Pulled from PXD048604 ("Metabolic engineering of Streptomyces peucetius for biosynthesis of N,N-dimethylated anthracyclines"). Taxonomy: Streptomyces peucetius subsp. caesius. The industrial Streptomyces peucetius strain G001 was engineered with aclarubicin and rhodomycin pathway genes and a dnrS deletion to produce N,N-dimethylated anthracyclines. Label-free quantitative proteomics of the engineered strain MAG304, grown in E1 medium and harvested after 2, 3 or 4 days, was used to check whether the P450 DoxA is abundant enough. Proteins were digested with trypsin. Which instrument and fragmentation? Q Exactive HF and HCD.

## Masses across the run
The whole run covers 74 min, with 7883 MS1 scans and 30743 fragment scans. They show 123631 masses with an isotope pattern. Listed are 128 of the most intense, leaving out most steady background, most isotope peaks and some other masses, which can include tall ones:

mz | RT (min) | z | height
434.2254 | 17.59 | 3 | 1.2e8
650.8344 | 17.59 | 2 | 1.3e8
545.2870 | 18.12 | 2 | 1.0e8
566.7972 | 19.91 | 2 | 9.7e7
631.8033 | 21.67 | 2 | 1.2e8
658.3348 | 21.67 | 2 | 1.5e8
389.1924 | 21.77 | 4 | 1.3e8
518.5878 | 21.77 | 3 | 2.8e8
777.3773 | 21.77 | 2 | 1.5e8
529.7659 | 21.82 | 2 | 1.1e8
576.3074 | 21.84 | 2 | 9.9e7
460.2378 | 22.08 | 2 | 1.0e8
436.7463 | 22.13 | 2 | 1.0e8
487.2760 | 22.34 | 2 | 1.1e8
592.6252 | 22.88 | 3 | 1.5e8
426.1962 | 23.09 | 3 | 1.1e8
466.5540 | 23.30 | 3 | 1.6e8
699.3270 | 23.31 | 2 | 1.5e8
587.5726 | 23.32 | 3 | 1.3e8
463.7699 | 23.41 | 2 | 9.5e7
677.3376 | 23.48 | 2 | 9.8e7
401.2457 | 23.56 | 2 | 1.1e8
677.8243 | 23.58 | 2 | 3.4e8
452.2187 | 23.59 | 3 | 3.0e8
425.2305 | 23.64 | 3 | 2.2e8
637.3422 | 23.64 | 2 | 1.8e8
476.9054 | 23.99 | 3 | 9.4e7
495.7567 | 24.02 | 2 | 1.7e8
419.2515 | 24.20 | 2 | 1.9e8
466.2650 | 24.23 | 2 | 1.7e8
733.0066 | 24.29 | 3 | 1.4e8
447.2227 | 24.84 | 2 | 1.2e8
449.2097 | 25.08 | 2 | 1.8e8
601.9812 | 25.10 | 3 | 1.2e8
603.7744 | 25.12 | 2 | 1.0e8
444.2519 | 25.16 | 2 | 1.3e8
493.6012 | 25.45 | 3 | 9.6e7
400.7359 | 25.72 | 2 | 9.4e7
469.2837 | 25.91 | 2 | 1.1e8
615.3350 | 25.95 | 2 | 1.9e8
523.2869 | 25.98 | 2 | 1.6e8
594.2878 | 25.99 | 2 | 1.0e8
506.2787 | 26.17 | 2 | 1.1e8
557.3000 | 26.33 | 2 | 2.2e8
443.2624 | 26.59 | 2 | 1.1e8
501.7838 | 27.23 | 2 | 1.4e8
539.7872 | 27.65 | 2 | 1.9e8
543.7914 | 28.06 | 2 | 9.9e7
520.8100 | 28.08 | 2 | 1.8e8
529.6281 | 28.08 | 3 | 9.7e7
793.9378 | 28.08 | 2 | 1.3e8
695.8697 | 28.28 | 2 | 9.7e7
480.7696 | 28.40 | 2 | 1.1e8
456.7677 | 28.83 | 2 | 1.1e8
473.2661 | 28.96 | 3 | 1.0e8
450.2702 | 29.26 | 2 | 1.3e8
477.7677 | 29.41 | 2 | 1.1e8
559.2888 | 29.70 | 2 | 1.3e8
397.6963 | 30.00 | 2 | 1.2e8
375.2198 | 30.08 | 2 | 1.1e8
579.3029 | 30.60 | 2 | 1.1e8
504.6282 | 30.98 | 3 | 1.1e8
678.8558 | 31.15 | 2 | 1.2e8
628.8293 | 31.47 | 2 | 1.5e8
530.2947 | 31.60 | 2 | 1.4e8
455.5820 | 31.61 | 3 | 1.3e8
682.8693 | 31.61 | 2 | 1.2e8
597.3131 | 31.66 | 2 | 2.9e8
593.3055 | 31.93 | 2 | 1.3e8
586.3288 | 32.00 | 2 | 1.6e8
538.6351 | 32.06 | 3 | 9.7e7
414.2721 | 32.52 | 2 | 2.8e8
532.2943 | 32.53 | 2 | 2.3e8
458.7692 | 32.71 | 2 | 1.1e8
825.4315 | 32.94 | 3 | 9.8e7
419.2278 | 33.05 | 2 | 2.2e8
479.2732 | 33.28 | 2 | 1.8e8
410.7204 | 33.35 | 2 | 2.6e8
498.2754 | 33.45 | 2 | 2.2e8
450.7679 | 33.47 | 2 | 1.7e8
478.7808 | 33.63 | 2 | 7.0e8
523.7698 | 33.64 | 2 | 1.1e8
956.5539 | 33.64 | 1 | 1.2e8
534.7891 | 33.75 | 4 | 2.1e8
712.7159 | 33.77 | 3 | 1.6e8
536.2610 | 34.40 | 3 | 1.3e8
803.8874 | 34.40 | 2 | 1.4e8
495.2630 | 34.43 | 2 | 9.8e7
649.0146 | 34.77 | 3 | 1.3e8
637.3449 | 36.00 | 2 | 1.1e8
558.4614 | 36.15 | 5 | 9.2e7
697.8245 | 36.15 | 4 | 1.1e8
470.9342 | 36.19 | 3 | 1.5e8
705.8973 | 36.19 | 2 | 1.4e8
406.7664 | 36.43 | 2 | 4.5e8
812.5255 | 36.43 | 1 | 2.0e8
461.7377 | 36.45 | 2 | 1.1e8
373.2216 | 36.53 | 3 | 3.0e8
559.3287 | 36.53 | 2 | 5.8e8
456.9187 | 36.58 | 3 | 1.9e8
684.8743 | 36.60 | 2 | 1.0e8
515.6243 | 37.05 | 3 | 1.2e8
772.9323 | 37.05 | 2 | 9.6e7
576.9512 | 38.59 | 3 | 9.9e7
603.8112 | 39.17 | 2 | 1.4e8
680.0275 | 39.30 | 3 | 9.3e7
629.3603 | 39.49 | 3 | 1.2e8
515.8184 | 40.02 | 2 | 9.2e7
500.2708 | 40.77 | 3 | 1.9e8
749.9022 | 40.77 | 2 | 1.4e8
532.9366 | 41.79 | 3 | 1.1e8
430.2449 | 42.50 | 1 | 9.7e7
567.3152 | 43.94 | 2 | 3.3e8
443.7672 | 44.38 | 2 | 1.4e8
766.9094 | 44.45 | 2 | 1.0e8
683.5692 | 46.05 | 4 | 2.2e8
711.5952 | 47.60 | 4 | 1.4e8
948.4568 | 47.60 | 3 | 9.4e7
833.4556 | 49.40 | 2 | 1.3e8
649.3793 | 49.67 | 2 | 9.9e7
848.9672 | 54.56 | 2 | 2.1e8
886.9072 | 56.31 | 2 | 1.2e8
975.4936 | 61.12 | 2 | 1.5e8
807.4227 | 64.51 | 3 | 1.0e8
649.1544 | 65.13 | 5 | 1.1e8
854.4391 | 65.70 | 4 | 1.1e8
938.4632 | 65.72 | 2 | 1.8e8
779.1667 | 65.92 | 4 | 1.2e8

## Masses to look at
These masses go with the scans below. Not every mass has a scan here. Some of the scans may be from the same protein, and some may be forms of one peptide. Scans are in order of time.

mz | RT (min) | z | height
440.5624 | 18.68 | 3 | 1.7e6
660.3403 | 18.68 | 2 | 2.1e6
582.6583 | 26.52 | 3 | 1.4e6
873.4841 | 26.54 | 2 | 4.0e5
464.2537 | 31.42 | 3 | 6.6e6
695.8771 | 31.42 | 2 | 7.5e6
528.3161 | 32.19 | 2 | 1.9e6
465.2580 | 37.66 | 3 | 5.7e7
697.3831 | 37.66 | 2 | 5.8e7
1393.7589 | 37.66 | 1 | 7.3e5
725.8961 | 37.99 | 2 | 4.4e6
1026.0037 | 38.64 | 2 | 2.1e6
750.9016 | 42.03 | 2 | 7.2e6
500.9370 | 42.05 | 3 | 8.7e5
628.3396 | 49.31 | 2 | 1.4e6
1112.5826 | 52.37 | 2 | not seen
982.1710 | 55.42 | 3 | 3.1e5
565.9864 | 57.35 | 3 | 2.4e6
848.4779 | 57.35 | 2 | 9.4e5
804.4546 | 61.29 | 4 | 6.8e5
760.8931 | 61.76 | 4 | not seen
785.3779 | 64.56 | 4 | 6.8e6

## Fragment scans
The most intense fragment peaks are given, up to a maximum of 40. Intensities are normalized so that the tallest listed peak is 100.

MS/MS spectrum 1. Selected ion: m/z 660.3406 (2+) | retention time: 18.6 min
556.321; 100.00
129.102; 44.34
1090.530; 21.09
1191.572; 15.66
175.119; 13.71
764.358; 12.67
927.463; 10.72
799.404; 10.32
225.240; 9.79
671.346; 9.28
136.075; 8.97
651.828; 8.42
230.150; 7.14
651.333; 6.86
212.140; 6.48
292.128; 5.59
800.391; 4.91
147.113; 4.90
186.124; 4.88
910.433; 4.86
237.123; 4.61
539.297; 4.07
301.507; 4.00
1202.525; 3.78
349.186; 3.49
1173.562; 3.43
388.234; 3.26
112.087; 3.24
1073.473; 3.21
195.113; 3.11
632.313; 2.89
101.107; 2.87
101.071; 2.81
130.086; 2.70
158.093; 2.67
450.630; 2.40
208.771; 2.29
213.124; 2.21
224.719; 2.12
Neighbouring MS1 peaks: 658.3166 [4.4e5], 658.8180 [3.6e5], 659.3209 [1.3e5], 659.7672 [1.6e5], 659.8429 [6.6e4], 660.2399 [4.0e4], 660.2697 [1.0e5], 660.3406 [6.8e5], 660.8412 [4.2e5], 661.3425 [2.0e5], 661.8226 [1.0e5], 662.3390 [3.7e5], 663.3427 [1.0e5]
Putative peptide: KTYQQDPANVR [99%]
What each peak is: 175.119 (y1), 388.234 (y3), 556.321 (y5), 671.346 (y6), 799.404 (y7), 927.463 (y8), 1090.530 (y9), 1191.572 (y10), 230.150 (b2), 764.358 (b6), 158.093 (y1-NH3), 539.297 (y5-NH3), 910.433 (y8-NH3), 1173.562 (y10-H2O), 212.140 (b2-H2O), 213.124 (b2-NH3), 101.107 (a1), 651.333 (precursor-H2O^2+), 651.828 (precursor-NH3^2+), 292.128 (YQ internal), 101.071 (immonium Q), 112.087 (immonium R-NH3), 136.075 (immonium Y)

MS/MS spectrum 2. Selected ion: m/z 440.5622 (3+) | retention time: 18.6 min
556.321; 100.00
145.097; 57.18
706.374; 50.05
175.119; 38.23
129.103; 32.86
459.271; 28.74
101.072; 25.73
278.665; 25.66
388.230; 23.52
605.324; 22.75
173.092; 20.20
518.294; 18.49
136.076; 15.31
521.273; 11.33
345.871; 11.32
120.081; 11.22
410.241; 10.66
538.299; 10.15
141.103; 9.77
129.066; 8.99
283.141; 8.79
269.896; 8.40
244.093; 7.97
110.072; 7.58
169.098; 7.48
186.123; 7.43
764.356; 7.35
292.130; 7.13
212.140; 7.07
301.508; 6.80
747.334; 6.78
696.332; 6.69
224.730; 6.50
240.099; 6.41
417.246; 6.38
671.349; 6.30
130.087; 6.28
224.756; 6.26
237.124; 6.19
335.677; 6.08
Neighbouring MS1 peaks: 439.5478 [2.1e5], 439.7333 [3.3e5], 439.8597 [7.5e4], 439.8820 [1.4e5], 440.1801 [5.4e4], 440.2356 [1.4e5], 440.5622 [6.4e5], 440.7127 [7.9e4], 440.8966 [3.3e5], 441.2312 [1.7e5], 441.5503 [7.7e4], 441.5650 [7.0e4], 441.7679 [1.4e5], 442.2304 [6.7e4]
The same neutral mass as scan 1, at another charge and at about the same time. Shared peaks include scan 1's b6, y1, y3, y5 and y6.
Putative peptide: KTYQQDPANVR [99%]
What each peak is: 175.119 (y1), 388.230 (y3), 459.271 (y4), 556.321 (y5), 278.665 (y5^2+), 671.349 (y6), 521.273 (b4), 764.356 (b6), 212.140 (b2-H2O), 747.334 (b6-NH3), 141.103 (PA-CO internal), 169.098 (PA internal), 244.093 (QD internal), 283.141 (PAN internal), 292.130 (YQ internal), 101.072 (immonium Q), 136.076 (immonium Y)

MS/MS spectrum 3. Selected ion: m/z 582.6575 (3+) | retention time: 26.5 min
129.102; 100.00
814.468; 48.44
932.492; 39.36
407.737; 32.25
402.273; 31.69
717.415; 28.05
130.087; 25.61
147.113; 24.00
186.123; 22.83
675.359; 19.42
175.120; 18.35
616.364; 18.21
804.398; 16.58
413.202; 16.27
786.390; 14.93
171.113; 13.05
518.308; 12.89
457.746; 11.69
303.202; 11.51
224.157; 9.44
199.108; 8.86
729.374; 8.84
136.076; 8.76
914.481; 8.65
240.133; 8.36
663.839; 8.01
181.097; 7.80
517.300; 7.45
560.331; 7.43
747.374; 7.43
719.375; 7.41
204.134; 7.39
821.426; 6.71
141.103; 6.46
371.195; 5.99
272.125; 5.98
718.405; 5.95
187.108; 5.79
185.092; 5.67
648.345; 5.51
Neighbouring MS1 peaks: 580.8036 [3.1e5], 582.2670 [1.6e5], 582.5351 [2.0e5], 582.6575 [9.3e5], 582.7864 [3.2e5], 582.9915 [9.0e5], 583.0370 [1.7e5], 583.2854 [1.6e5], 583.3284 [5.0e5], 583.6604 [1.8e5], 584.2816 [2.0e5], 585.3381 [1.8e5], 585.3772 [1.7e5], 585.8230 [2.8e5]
Putative peptide: EKDRFAGKPTVDVGVK [98%]
What each peak is: 147.113 (y1), 303.202 (y3), 402.273 (y4), 517.300 (y5), 616.364 (y6), 717.415 (y7), 814.468 (y8), 407.737 (y8^2+), 747.374 (b6), 804.398 (b7), 932.492 (b8), 129.102 (y1-H2O), 130.087 (y1-NH3), 240.133 (b2-H2O), 729.374 (b6-H2O), 786.390 (b7-H2O), 914.481 (b8-H2O), 457.746 (b8-H2O^2+), 663.839 (b12-H2O^2+), 171.113 (PT-CO internal), 181.097 (PT-H2O internal), 186.123 (GK internal), 199.108 (PT internal), 272.125 (DVG internal), 371.195 (VDVG internal), 413.202 (PTVD internal)

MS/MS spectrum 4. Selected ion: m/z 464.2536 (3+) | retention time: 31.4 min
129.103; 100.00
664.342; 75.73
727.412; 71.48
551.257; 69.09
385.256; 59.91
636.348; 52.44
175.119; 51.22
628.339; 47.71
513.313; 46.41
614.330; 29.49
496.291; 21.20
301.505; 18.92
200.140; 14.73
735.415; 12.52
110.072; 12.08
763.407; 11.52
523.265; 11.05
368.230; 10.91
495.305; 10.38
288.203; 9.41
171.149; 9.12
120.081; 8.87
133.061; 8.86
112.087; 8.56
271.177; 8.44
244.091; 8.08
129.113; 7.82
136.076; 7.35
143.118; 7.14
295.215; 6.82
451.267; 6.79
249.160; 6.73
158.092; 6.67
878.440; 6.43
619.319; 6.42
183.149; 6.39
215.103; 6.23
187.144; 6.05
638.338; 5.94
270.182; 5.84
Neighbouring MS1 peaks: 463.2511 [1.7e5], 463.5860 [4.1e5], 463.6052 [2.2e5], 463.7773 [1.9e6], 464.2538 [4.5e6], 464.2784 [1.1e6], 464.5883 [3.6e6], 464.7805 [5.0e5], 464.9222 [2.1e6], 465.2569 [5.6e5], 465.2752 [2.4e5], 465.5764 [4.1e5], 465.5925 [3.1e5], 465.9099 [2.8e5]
Putative peptide: RYSSGLVDQPLR [99%]
What each peak is: 175.119 (y1), 288.203 (y2), 385.256 (y3), 513.313 (y4), 628.339 (y5), 727.412 (y6), 551.257 (b5), 664.342 (b6), 763.407 (b7), 878.440 (b8), 158.092 (y1-NH3), 271.177 (y2-NH3), 368.230 (y3-NH3), 495.305 (y4-H2O), 496.291 (y4-NH3), 129.113 (a1), 523.265 (a5), 636.348 (a6), 735.415 (a7), 215.103 (VD internal), 244.091 (DQ internal), 270.182 (GLV internal), 112.087 (immonium R-NH3), 136.076 (immonium Y)

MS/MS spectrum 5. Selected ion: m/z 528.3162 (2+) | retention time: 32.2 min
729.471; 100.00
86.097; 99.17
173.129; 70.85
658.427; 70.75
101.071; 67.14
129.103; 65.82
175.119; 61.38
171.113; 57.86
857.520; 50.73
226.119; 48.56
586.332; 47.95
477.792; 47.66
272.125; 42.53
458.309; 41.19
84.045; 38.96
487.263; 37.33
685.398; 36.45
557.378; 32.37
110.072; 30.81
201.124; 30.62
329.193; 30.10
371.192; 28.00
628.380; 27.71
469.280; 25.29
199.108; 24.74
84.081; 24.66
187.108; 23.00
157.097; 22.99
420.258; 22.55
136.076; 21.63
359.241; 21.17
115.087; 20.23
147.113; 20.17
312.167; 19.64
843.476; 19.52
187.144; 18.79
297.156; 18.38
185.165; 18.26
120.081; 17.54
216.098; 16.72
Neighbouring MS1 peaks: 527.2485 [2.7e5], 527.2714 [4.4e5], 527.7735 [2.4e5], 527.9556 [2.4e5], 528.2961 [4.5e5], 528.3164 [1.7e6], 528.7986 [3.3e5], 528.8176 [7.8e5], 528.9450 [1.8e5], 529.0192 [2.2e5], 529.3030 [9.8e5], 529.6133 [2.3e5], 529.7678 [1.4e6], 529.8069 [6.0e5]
Putative peptide: TPQATVVLAR [99%]
What each peak is: 175.119 (y1), 359.241 (y3), 458.309 (y4), 557.378 (y5), 658.427 (y6), 857.520 (y8), 477.792 (y9^2+), 199.108 (b2), 420.258 (y8-H2O^2+), 469.280 (y9-NH3^2+), 171.113 (a2), 173.129 (TV-CO internal), 201.124 (TV internal), 226.119 (PQ internal), 297.156 (PQA internal), 84.045 (immonium Q-NH3), 86.097 (immonium L/I), 101.071 (immonium Q)

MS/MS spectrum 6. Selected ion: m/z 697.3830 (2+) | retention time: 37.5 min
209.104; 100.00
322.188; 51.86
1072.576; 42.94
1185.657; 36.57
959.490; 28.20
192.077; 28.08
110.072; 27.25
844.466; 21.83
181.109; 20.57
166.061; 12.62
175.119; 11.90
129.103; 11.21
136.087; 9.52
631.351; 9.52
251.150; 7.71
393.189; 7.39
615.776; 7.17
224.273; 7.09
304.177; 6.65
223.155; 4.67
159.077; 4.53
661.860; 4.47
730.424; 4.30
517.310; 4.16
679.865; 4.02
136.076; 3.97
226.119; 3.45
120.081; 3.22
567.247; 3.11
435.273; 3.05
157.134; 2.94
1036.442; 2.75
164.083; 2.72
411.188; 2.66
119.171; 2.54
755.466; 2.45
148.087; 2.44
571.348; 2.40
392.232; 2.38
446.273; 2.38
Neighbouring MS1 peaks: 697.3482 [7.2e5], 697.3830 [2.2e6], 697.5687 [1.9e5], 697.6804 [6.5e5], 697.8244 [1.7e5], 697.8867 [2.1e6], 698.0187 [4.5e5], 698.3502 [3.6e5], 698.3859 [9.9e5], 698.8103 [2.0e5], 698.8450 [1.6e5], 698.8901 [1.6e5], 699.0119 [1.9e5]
Putative peptide: AHLLDNVNAASLR [99%]
What each peak is: 175.119 (y1), 446.273 (y4), 517.310 (y5), 631.351 (y6), 730.424 (y7), 844.466 (y8), 959.490 (y9), 1072.576 (y10), 1185.657 (y11), 661.860 (y12^2+), 209.104 (b2), 322.188 (b3), 435.273 (b4), 304.177 (b3-H2O), 181.109 (a2), 159.077 (AS internal), 223.155 (HL-CO internal), 251.150 (HL internal), 110.072 (immonium H)

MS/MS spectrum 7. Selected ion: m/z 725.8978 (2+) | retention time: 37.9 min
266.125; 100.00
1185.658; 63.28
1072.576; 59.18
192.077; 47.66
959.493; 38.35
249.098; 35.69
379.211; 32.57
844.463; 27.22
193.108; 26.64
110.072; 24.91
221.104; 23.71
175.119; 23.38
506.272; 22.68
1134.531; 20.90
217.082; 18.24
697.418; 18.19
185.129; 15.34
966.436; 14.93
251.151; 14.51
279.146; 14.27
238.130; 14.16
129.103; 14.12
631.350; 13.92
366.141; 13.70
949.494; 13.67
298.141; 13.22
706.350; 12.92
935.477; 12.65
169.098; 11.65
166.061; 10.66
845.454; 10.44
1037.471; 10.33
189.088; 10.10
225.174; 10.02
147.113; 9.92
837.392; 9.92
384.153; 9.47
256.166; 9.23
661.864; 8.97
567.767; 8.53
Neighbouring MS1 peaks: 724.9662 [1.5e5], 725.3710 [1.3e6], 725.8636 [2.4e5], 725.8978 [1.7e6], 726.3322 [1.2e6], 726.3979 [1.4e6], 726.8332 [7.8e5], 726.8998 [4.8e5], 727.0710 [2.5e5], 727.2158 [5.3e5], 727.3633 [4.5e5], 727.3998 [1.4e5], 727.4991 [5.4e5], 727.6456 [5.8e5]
Relative to scan 6, this peptide measures about 57.03 Da heavier. Recurring here: scan 6's y1, y6, y8, y9, y10, y11 and y12^2+. Shifted by that mass: scan 6's b2 to 266.125, b3 to 379.211.
Putative peptide: [Carbamidomethyl]-AHLLDNVNAASLR [75%]; AH[Carbamidomethyl]LLDNVNAASLR [5%]
Too few site-determining ions to place the modification firmly.
What each peak is for the leading candidate: 175.119 (y1), 631.350 (y6), 844.463 (y8), 959.493 (y9), 1072.576 (y10), 1185.658 (y11), 661.864 (y12^2+), 266.125 (b2), 379.211 (b3), 238.130 (a2), 251.151 (HL internal), 110.072 (immonium H)

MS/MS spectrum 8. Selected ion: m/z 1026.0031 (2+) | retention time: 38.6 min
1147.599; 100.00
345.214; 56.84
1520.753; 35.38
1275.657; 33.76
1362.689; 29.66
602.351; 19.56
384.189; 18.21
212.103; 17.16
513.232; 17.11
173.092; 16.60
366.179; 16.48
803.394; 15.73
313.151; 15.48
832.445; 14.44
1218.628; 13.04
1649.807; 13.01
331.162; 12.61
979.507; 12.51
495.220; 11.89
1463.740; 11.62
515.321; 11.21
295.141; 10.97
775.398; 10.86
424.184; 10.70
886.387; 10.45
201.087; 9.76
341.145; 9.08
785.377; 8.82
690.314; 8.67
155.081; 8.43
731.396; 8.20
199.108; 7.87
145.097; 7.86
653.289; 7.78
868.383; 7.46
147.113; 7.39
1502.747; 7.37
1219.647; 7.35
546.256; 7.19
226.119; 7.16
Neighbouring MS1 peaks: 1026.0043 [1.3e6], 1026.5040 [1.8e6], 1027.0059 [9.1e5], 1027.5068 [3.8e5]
Putative peptide: GTATAEGTSGAPAFTESGLPTK [99%]
What each peak is: 147.113 (y1), 345.214 (y3), 515.321 (y5), 602.351 (y6), 731.396 (y7), 832.445 (y8), 979.507 (y9), 1147.599 (y11), 1218.628 (y12), 1275.657 (y13), 1362.689 (y14), 1463.740 (y15), 1520.753 (y16), 1649.807 (y17), 331.162 (b4), 1502.747 (y16-H2O), 212.103 (b3-H2O), 313.151 (b4-H2O), 384.189 (b5-H2O), 513.232 (b6-H2O), 886.387 (b11-H2O), 145.097 (TA-CO internal), 155.081 (TA-H2O internal), 173.092 (TA internal), 199.108 (PT internal), 201.087 (AE internal), 226.119 (GAP internal), 546.256 (PAFTE internal)

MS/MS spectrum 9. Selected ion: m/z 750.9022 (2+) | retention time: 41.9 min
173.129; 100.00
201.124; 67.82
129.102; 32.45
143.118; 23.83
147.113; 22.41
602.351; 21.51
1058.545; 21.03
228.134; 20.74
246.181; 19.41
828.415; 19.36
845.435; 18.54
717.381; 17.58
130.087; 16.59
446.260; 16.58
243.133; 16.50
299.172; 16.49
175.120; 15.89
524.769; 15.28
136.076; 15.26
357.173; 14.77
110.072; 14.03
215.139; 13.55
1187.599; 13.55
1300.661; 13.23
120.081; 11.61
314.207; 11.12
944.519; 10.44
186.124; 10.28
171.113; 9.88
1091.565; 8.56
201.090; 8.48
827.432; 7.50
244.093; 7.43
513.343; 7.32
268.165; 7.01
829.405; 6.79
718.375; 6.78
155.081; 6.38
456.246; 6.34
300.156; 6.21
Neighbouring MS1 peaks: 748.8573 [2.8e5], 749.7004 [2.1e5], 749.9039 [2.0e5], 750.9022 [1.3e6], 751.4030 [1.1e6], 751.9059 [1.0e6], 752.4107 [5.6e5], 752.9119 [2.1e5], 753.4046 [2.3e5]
Putative peptide: TVLENVQDGVAEVK [99%]
What each peak is: 147.113 (y1), 246.181 (y2), 446.260 (y4), 602.351 (y6), 717.381 (y7), 845.435 (y8), 1058.545 (y10), 1187.599 (y11), 1300.661 (y12), 201.124 (b2), 314.207 (b3), 129.102 (y1-H2O), 130.087 (y1-NH3), 827.432 (y8-H2O), 828.415 (y8-NH3), 173.129 (a2), 143.118 (VA-CO internal), 171.113 (VA internal), 215.139 (LE-CO internal), 228.134 (VQ internal), 243.133 (LE internal), 244.093 (EN internal), 300.156 (VAE internal), 456.246 (VLEN internal)

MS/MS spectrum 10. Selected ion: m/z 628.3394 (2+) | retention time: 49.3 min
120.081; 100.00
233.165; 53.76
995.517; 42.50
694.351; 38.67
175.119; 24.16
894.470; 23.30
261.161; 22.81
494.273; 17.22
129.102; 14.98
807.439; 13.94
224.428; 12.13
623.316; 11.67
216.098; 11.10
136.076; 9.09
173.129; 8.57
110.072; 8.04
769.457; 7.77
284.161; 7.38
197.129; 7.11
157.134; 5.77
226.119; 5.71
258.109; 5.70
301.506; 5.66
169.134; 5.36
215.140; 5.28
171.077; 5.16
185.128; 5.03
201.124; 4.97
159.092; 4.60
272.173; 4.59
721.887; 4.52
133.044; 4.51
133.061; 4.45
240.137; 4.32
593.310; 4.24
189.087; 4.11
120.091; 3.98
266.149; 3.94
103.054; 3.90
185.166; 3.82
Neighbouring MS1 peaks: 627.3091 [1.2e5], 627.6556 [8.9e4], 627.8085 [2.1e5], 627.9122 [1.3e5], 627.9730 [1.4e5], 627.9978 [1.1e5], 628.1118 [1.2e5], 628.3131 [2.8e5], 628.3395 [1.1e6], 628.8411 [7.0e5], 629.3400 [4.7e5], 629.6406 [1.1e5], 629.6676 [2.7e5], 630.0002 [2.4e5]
Putative peptide: FLTSLAEGYVR [99%]
What each peak is: 175.119 (y1), 494.273 (y4), 623.316 (y5), 694.351 (y6), 807.439 (y7), 894.470 (y8), 995.517 (y9), 261.161 (b2), 233.165 (a2), 157.134 (LA-CO internal), 171.077 (TS-H2O internal), 173.129 (SL-CO internal), 185.128 (LA internal), 189.087 (TS internal), 197.129 (LT-H2O internal), 201.124 (SL internal), 215.140 (LT internal), 258.109 (AEG internal), 120.081 (immonium F), 136.076 (immonium Y)

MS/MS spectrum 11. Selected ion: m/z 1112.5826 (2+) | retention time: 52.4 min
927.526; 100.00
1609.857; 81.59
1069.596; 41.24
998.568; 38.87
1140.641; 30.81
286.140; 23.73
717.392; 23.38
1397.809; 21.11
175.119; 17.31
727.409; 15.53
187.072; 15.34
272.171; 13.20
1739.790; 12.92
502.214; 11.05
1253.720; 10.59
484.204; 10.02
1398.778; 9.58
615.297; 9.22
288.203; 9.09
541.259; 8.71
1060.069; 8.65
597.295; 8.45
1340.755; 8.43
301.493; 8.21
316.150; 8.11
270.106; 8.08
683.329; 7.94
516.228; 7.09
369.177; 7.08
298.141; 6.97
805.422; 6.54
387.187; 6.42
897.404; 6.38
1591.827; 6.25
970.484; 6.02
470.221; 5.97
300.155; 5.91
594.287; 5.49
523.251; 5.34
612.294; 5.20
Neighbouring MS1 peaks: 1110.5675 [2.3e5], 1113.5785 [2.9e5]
Putative peptide: DAVTDLPDGSLAAAPLPTAATTR [99%]
What each peak is: 175.119 (y1), 717.392 (y7), 927.526 (y9), 998.568 (y10), 1069.596 (y11), 1140.641 (y12), 1253.720 (y13), 1340.755 (y14), 1609.857 (y17), 805.422 (y17^2+), 187.072 (b2), 286.140 (b3), 387.187 (b4), 502.214 (b5), 615.297 (b6), 1591.827 (y17-H2O), 369.177 (b4-H2O), 484.204 (b5-H2O), 597.295 (b6-H2O), 270.106 (PDG internal), 298.141 (VTD-H2O internal), 316.150 (VTD internal), 470.221 (PDGSL internal), 541.259 (PDGSLA internal)

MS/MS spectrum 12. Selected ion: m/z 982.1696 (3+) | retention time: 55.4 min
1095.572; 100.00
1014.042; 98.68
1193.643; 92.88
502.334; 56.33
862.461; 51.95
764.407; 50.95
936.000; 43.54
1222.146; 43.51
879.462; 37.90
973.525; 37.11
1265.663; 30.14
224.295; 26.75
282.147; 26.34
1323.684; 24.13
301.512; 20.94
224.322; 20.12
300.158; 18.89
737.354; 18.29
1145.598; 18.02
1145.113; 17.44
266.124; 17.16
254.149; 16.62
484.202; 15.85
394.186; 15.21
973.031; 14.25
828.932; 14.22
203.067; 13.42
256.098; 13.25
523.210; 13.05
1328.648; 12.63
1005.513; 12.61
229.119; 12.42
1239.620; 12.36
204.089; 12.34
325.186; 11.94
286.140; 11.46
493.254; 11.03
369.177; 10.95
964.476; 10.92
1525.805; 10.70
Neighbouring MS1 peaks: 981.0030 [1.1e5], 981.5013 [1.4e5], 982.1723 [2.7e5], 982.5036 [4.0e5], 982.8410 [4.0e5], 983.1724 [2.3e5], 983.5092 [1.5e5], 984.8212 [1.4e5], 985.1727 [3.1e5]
Putative peptide: EGLDSGPVYGVITEPVRPTDTSGDLLTR [90%]
Source protein: Methionyl-tRNA formyltransferase (fmt, A0ABY6I254)
What each peak is: 502.334 (y4), 862.461 (y8), 764.407 (y14^2+), 828.932 (y15^2+), 879.462 (y16^2+), 936.000 (y17^2+), 1014.042 (y19^2+), 1095.572 (y20^2+), 1145.113 (y21^2+), 1193.643 (y22^2+), 1222.146 (y23^2+), 1265.663 (y24^2+), 300.158 (b3), 1005.513 (y19-NH3^2+), 282.147 (b3-H2O), 484.202 (b5-H2O), 737.354 (b8-H2O), 203.067 (DS internal), 229.119 (LD internal), 254.149 (GPV internal), 286.140 (GLD internal)

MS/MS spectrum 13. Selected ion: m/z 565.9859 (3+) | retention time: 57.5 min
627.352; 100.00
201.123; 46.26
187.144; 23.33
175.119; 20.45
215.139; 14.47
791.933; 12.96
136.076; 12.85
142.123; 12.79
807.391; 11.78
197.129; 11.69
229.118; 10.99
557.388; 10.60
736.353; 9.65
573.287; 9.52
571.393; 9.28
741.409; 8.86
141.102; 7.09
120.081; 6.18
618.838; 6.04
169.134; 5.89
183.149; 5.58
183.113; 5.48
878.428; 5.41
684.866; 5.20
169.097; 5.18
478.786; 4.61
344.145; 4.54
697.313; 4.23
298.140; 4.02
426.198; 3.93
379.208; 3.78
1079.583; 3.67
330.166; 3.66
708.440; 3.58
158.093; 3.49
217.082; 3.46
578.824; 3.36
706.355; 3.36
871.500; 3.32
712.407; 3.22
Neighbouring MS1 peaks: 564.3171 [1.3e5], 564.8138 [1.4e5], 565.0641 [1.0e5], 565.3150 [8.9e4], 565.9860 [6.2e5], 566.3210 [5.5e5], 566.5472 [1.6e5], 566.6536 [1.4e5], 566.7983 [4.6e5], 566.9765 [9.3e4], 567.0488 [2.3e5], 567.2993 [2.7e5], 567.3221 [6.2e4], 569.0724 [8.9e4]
Putative peptide: ITLDPAEQVGDLLRR [99%]
What each peak is: 175.119 (y1), 557.388 (y4), 478.786 (y8^2+), 578.824 (y10^2+), 627.352 (y11^2+), 684.866 (y12^2+), 741.409 (y13^2+), 791.933 (y14^2+), 215.139 (b2), 158.093 (y1-NH3), 712.407 (y6-NH3), 618.838 (y11-NH3^2+), 197.129 (b2-H2O), 187.144 (a2), 141.102 (PA-CO internal), 169.097 (PA internal), 201.123 (LD-CO internal), 229.118 (LD internal), 298.140 (PAE internal), 330.166 (TLD internal), 426.198 (PAEQ internal)

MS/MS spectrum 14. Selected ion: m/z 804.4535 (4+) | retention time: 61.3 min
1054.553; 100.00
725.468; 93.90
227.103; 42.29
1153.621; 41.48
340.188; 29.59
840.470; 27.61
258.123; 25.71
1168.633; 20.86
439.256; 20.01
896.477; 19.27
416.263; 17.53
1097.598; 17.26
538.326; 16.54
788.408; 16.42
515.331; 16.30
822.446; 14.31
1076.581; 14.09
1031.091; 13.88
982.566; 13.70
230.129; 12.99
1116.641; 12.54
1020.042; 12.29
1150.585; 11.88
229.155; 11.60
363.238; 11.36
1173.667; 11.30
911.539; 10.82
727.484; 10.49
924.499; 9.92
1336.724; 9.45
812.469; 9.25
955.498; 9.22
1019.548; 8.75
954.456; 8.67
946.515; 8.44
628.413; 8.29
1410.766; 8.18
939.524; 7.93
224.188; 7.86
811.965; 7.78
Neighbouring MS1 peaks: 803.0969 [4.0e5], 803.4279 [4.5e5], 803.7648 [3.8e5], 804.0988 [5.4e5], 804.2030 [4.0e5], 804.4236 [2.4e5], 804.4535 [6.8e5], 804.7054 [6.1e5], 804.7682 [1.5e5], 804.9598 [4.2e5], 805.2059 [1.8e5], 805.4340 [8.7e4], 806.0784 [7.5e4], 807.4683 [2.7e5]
Putative peptide: EVIRDVGAVDVPEIVVINKADAADPLVLQR isolated at M+1 [90%]
Source protein: GTPase HflX (hflX, A0ABY6ID03)
What each peak is: 416.263 (y3), 515.331 (y4), 628.413 (y5), 725.468 (y6), 363.238 (y6^2+), 911.539 (y8), 982.566 (y9), 1097.598 (y10), 1168.633 (y11), 1410.766 (y13), 811.965 (y15^2+), 1031.091 (y19^2+), 939.524 (b9), 1054.553 (b10), 1153.621 (b11), 822.446 (b8-H2O), 227.103 (PE internal), 340.188 (PEI internal), 439.256 (VPEI internal), 538.326 (PEIVV internal), 812.469 (y15^2+ isotope)

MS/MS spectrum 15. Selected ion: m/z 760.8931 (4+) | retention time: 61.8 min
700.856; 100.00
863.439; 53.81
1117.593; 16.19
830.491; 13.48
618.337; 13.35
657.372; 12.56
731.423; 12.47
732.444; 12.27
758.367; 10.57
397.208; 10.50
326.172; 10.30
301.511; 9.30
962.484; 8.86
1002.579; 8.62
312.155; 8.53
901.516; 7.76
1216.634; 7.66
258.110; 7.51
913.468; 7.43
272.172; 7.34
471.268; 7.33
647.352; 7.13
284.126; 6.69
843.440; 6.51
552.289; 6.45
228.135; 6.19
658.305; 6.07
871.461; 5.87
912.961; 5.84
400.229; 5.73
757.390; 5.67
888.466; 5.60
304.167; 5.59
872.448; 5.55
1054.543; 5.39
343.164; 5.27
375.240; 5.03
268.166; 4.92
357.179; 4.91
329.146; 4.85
Putative peptide: VVLNDFSLAQEVPLDPAEAQAGFNPSRR [90%]
What each peak is: 552.289 (y10^2+), 700.856 (y13^2+), 758.367 (y14^2+), 863.439 (y16^2+), 912.961 (y17^2+), 872.448 (y24^3+), 888.466 (b8), 1216.634 (b11), 757.390 (b7-H2O), 871.461 (b8-NH3), 228.135 (LN internal), 258.110 (QE internal), 284.126 (DPA internal), 326.172 (EVP internal), 329.146 (AQE internal), 343.164 (LND internal), 357.179 (QEV internal), 397.208 (LDPA internal), 913.468 (y17^2+ isotope)

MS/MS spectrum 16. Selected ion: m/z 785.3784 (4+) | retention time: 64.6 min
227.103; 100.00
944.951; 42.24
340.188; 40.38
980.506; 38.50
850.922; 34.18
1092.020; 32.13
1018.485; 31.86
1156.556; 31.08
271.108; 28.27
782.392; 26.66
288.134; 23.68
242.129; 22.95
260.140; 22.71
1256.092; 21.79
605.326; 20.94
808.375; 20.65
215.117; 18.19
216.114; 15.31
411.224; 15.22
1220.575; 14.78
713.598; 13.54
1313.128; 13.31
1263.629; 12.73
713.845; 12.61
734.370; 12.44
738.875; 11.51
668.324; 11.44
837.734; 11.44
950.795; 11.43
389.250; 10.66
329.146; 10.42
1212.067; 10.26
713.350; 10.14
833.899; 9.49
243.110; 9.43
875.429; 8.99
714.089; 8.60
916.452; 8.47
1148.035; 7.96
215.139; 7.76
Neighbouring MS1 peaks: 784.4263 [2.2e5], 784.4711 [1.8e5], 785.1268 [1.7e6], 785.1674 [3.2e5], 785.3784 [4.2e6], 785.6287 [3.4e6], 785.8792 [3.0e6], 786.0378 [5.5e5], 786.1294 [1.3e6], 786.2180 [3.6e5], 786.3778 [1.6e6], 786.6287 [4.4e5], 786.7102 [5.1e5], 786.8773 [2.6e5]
Putative peptide: WTPELAQEFFGMHSGRPADFVESELTR isolated at M+1 [90%]
Source protein: DUF885 domain-containing protein (OGH68_04940, A0ABY6I1W2)
What each peak is: 389.250 (y3), 605.326 (y5), 734.370 (y6), 980.506 (y8), 1263.629 (y11), 738.875 (y13^2+), 782.392 (y14^2+), 850.922 (y15^2+), 916.452 (y16^2+), 944.951 (y17^2+), 1018.485 (y18^2+), 1092.020 (y19^2+), 1156.556 (y20^2+), 1220.575 (y21^2+), 1256.092 (y22^2+), 837.734 (y22^3+), 875.429 (y23^3+), 950.795 (y25^3+), 288.134 (b2), 1148.035 (y20-NH3^2+), 1212.067 (y21-NH3^2+), 260.140 (a2), 215.139 (LT internal), 227.103 (PE internal), 329.146 (AQE internal), 340.188 (PEL internal), 411.224 (PELA internal), 668.324 (PELAQE internal)

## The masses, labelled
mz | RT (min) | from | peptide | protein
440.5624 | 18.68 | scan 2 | KTYQQDPANVR | -
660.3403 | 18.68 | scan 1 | KTYQQDPANVR | -
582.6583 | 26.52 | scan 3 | EKDRFAGKPTVDVGVK | -
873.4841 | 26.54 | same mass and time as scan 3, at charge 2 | EKDRFAGKPTVDVGVK | -
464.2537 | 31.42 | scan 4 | RYSSGLVDQPLR | -
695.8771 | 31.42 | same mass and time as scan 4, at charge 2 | RYSSGLVDQPLR | -
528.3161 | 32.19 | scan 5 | TPQATVVLAR | -
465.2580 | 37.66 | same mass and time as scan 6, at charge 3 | AHLLDNVNAASLR | -
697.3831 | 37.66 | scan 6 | AHLLDNVNAASLR | -
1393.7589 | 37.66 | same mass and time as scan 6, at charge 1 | AHLLDNVNAASLR | -
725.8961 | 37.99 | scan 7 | [Carbamidomethyl]-AHLLDNVNAASLR (uncertain) | -
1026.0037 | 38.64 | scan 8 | GTATAEGTSGAPAFTESGLPTK | -
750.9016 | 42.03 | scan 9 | TVLENVQDGVAEVK | -
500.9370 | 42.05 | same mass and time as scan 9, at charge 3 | TVLENVQDGVAEVK | -
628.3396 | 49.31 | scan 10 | FLTSLAEGYVR | -
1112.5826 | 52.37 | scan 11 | DAVTDLPDGSLAAAPLPTAATTR | -
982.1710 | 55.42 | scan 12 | EGLDSGPVYGVITEPVRPTDTSGDLLTR | fmt
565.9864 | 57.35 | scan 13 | ITLDPAEQVGDLLRR | -
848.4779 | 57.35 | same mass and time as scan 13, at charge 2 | ITLDPAEQVGDLLRR | -
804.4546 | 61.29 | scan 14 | EVIRDVGAVDVPEIVVINKADAADPLVLQR isolated at M+1 | hflX
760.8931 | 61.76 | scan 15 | VVLNDFSLAQEVPLDPAEAQAGFNPSRR | -
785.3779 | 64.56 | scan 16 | WTPELAQEFFGMHSGRPADFVESELTR isolated at M+1 | DUF885 domain-containing protein (A0ABY6I1W2)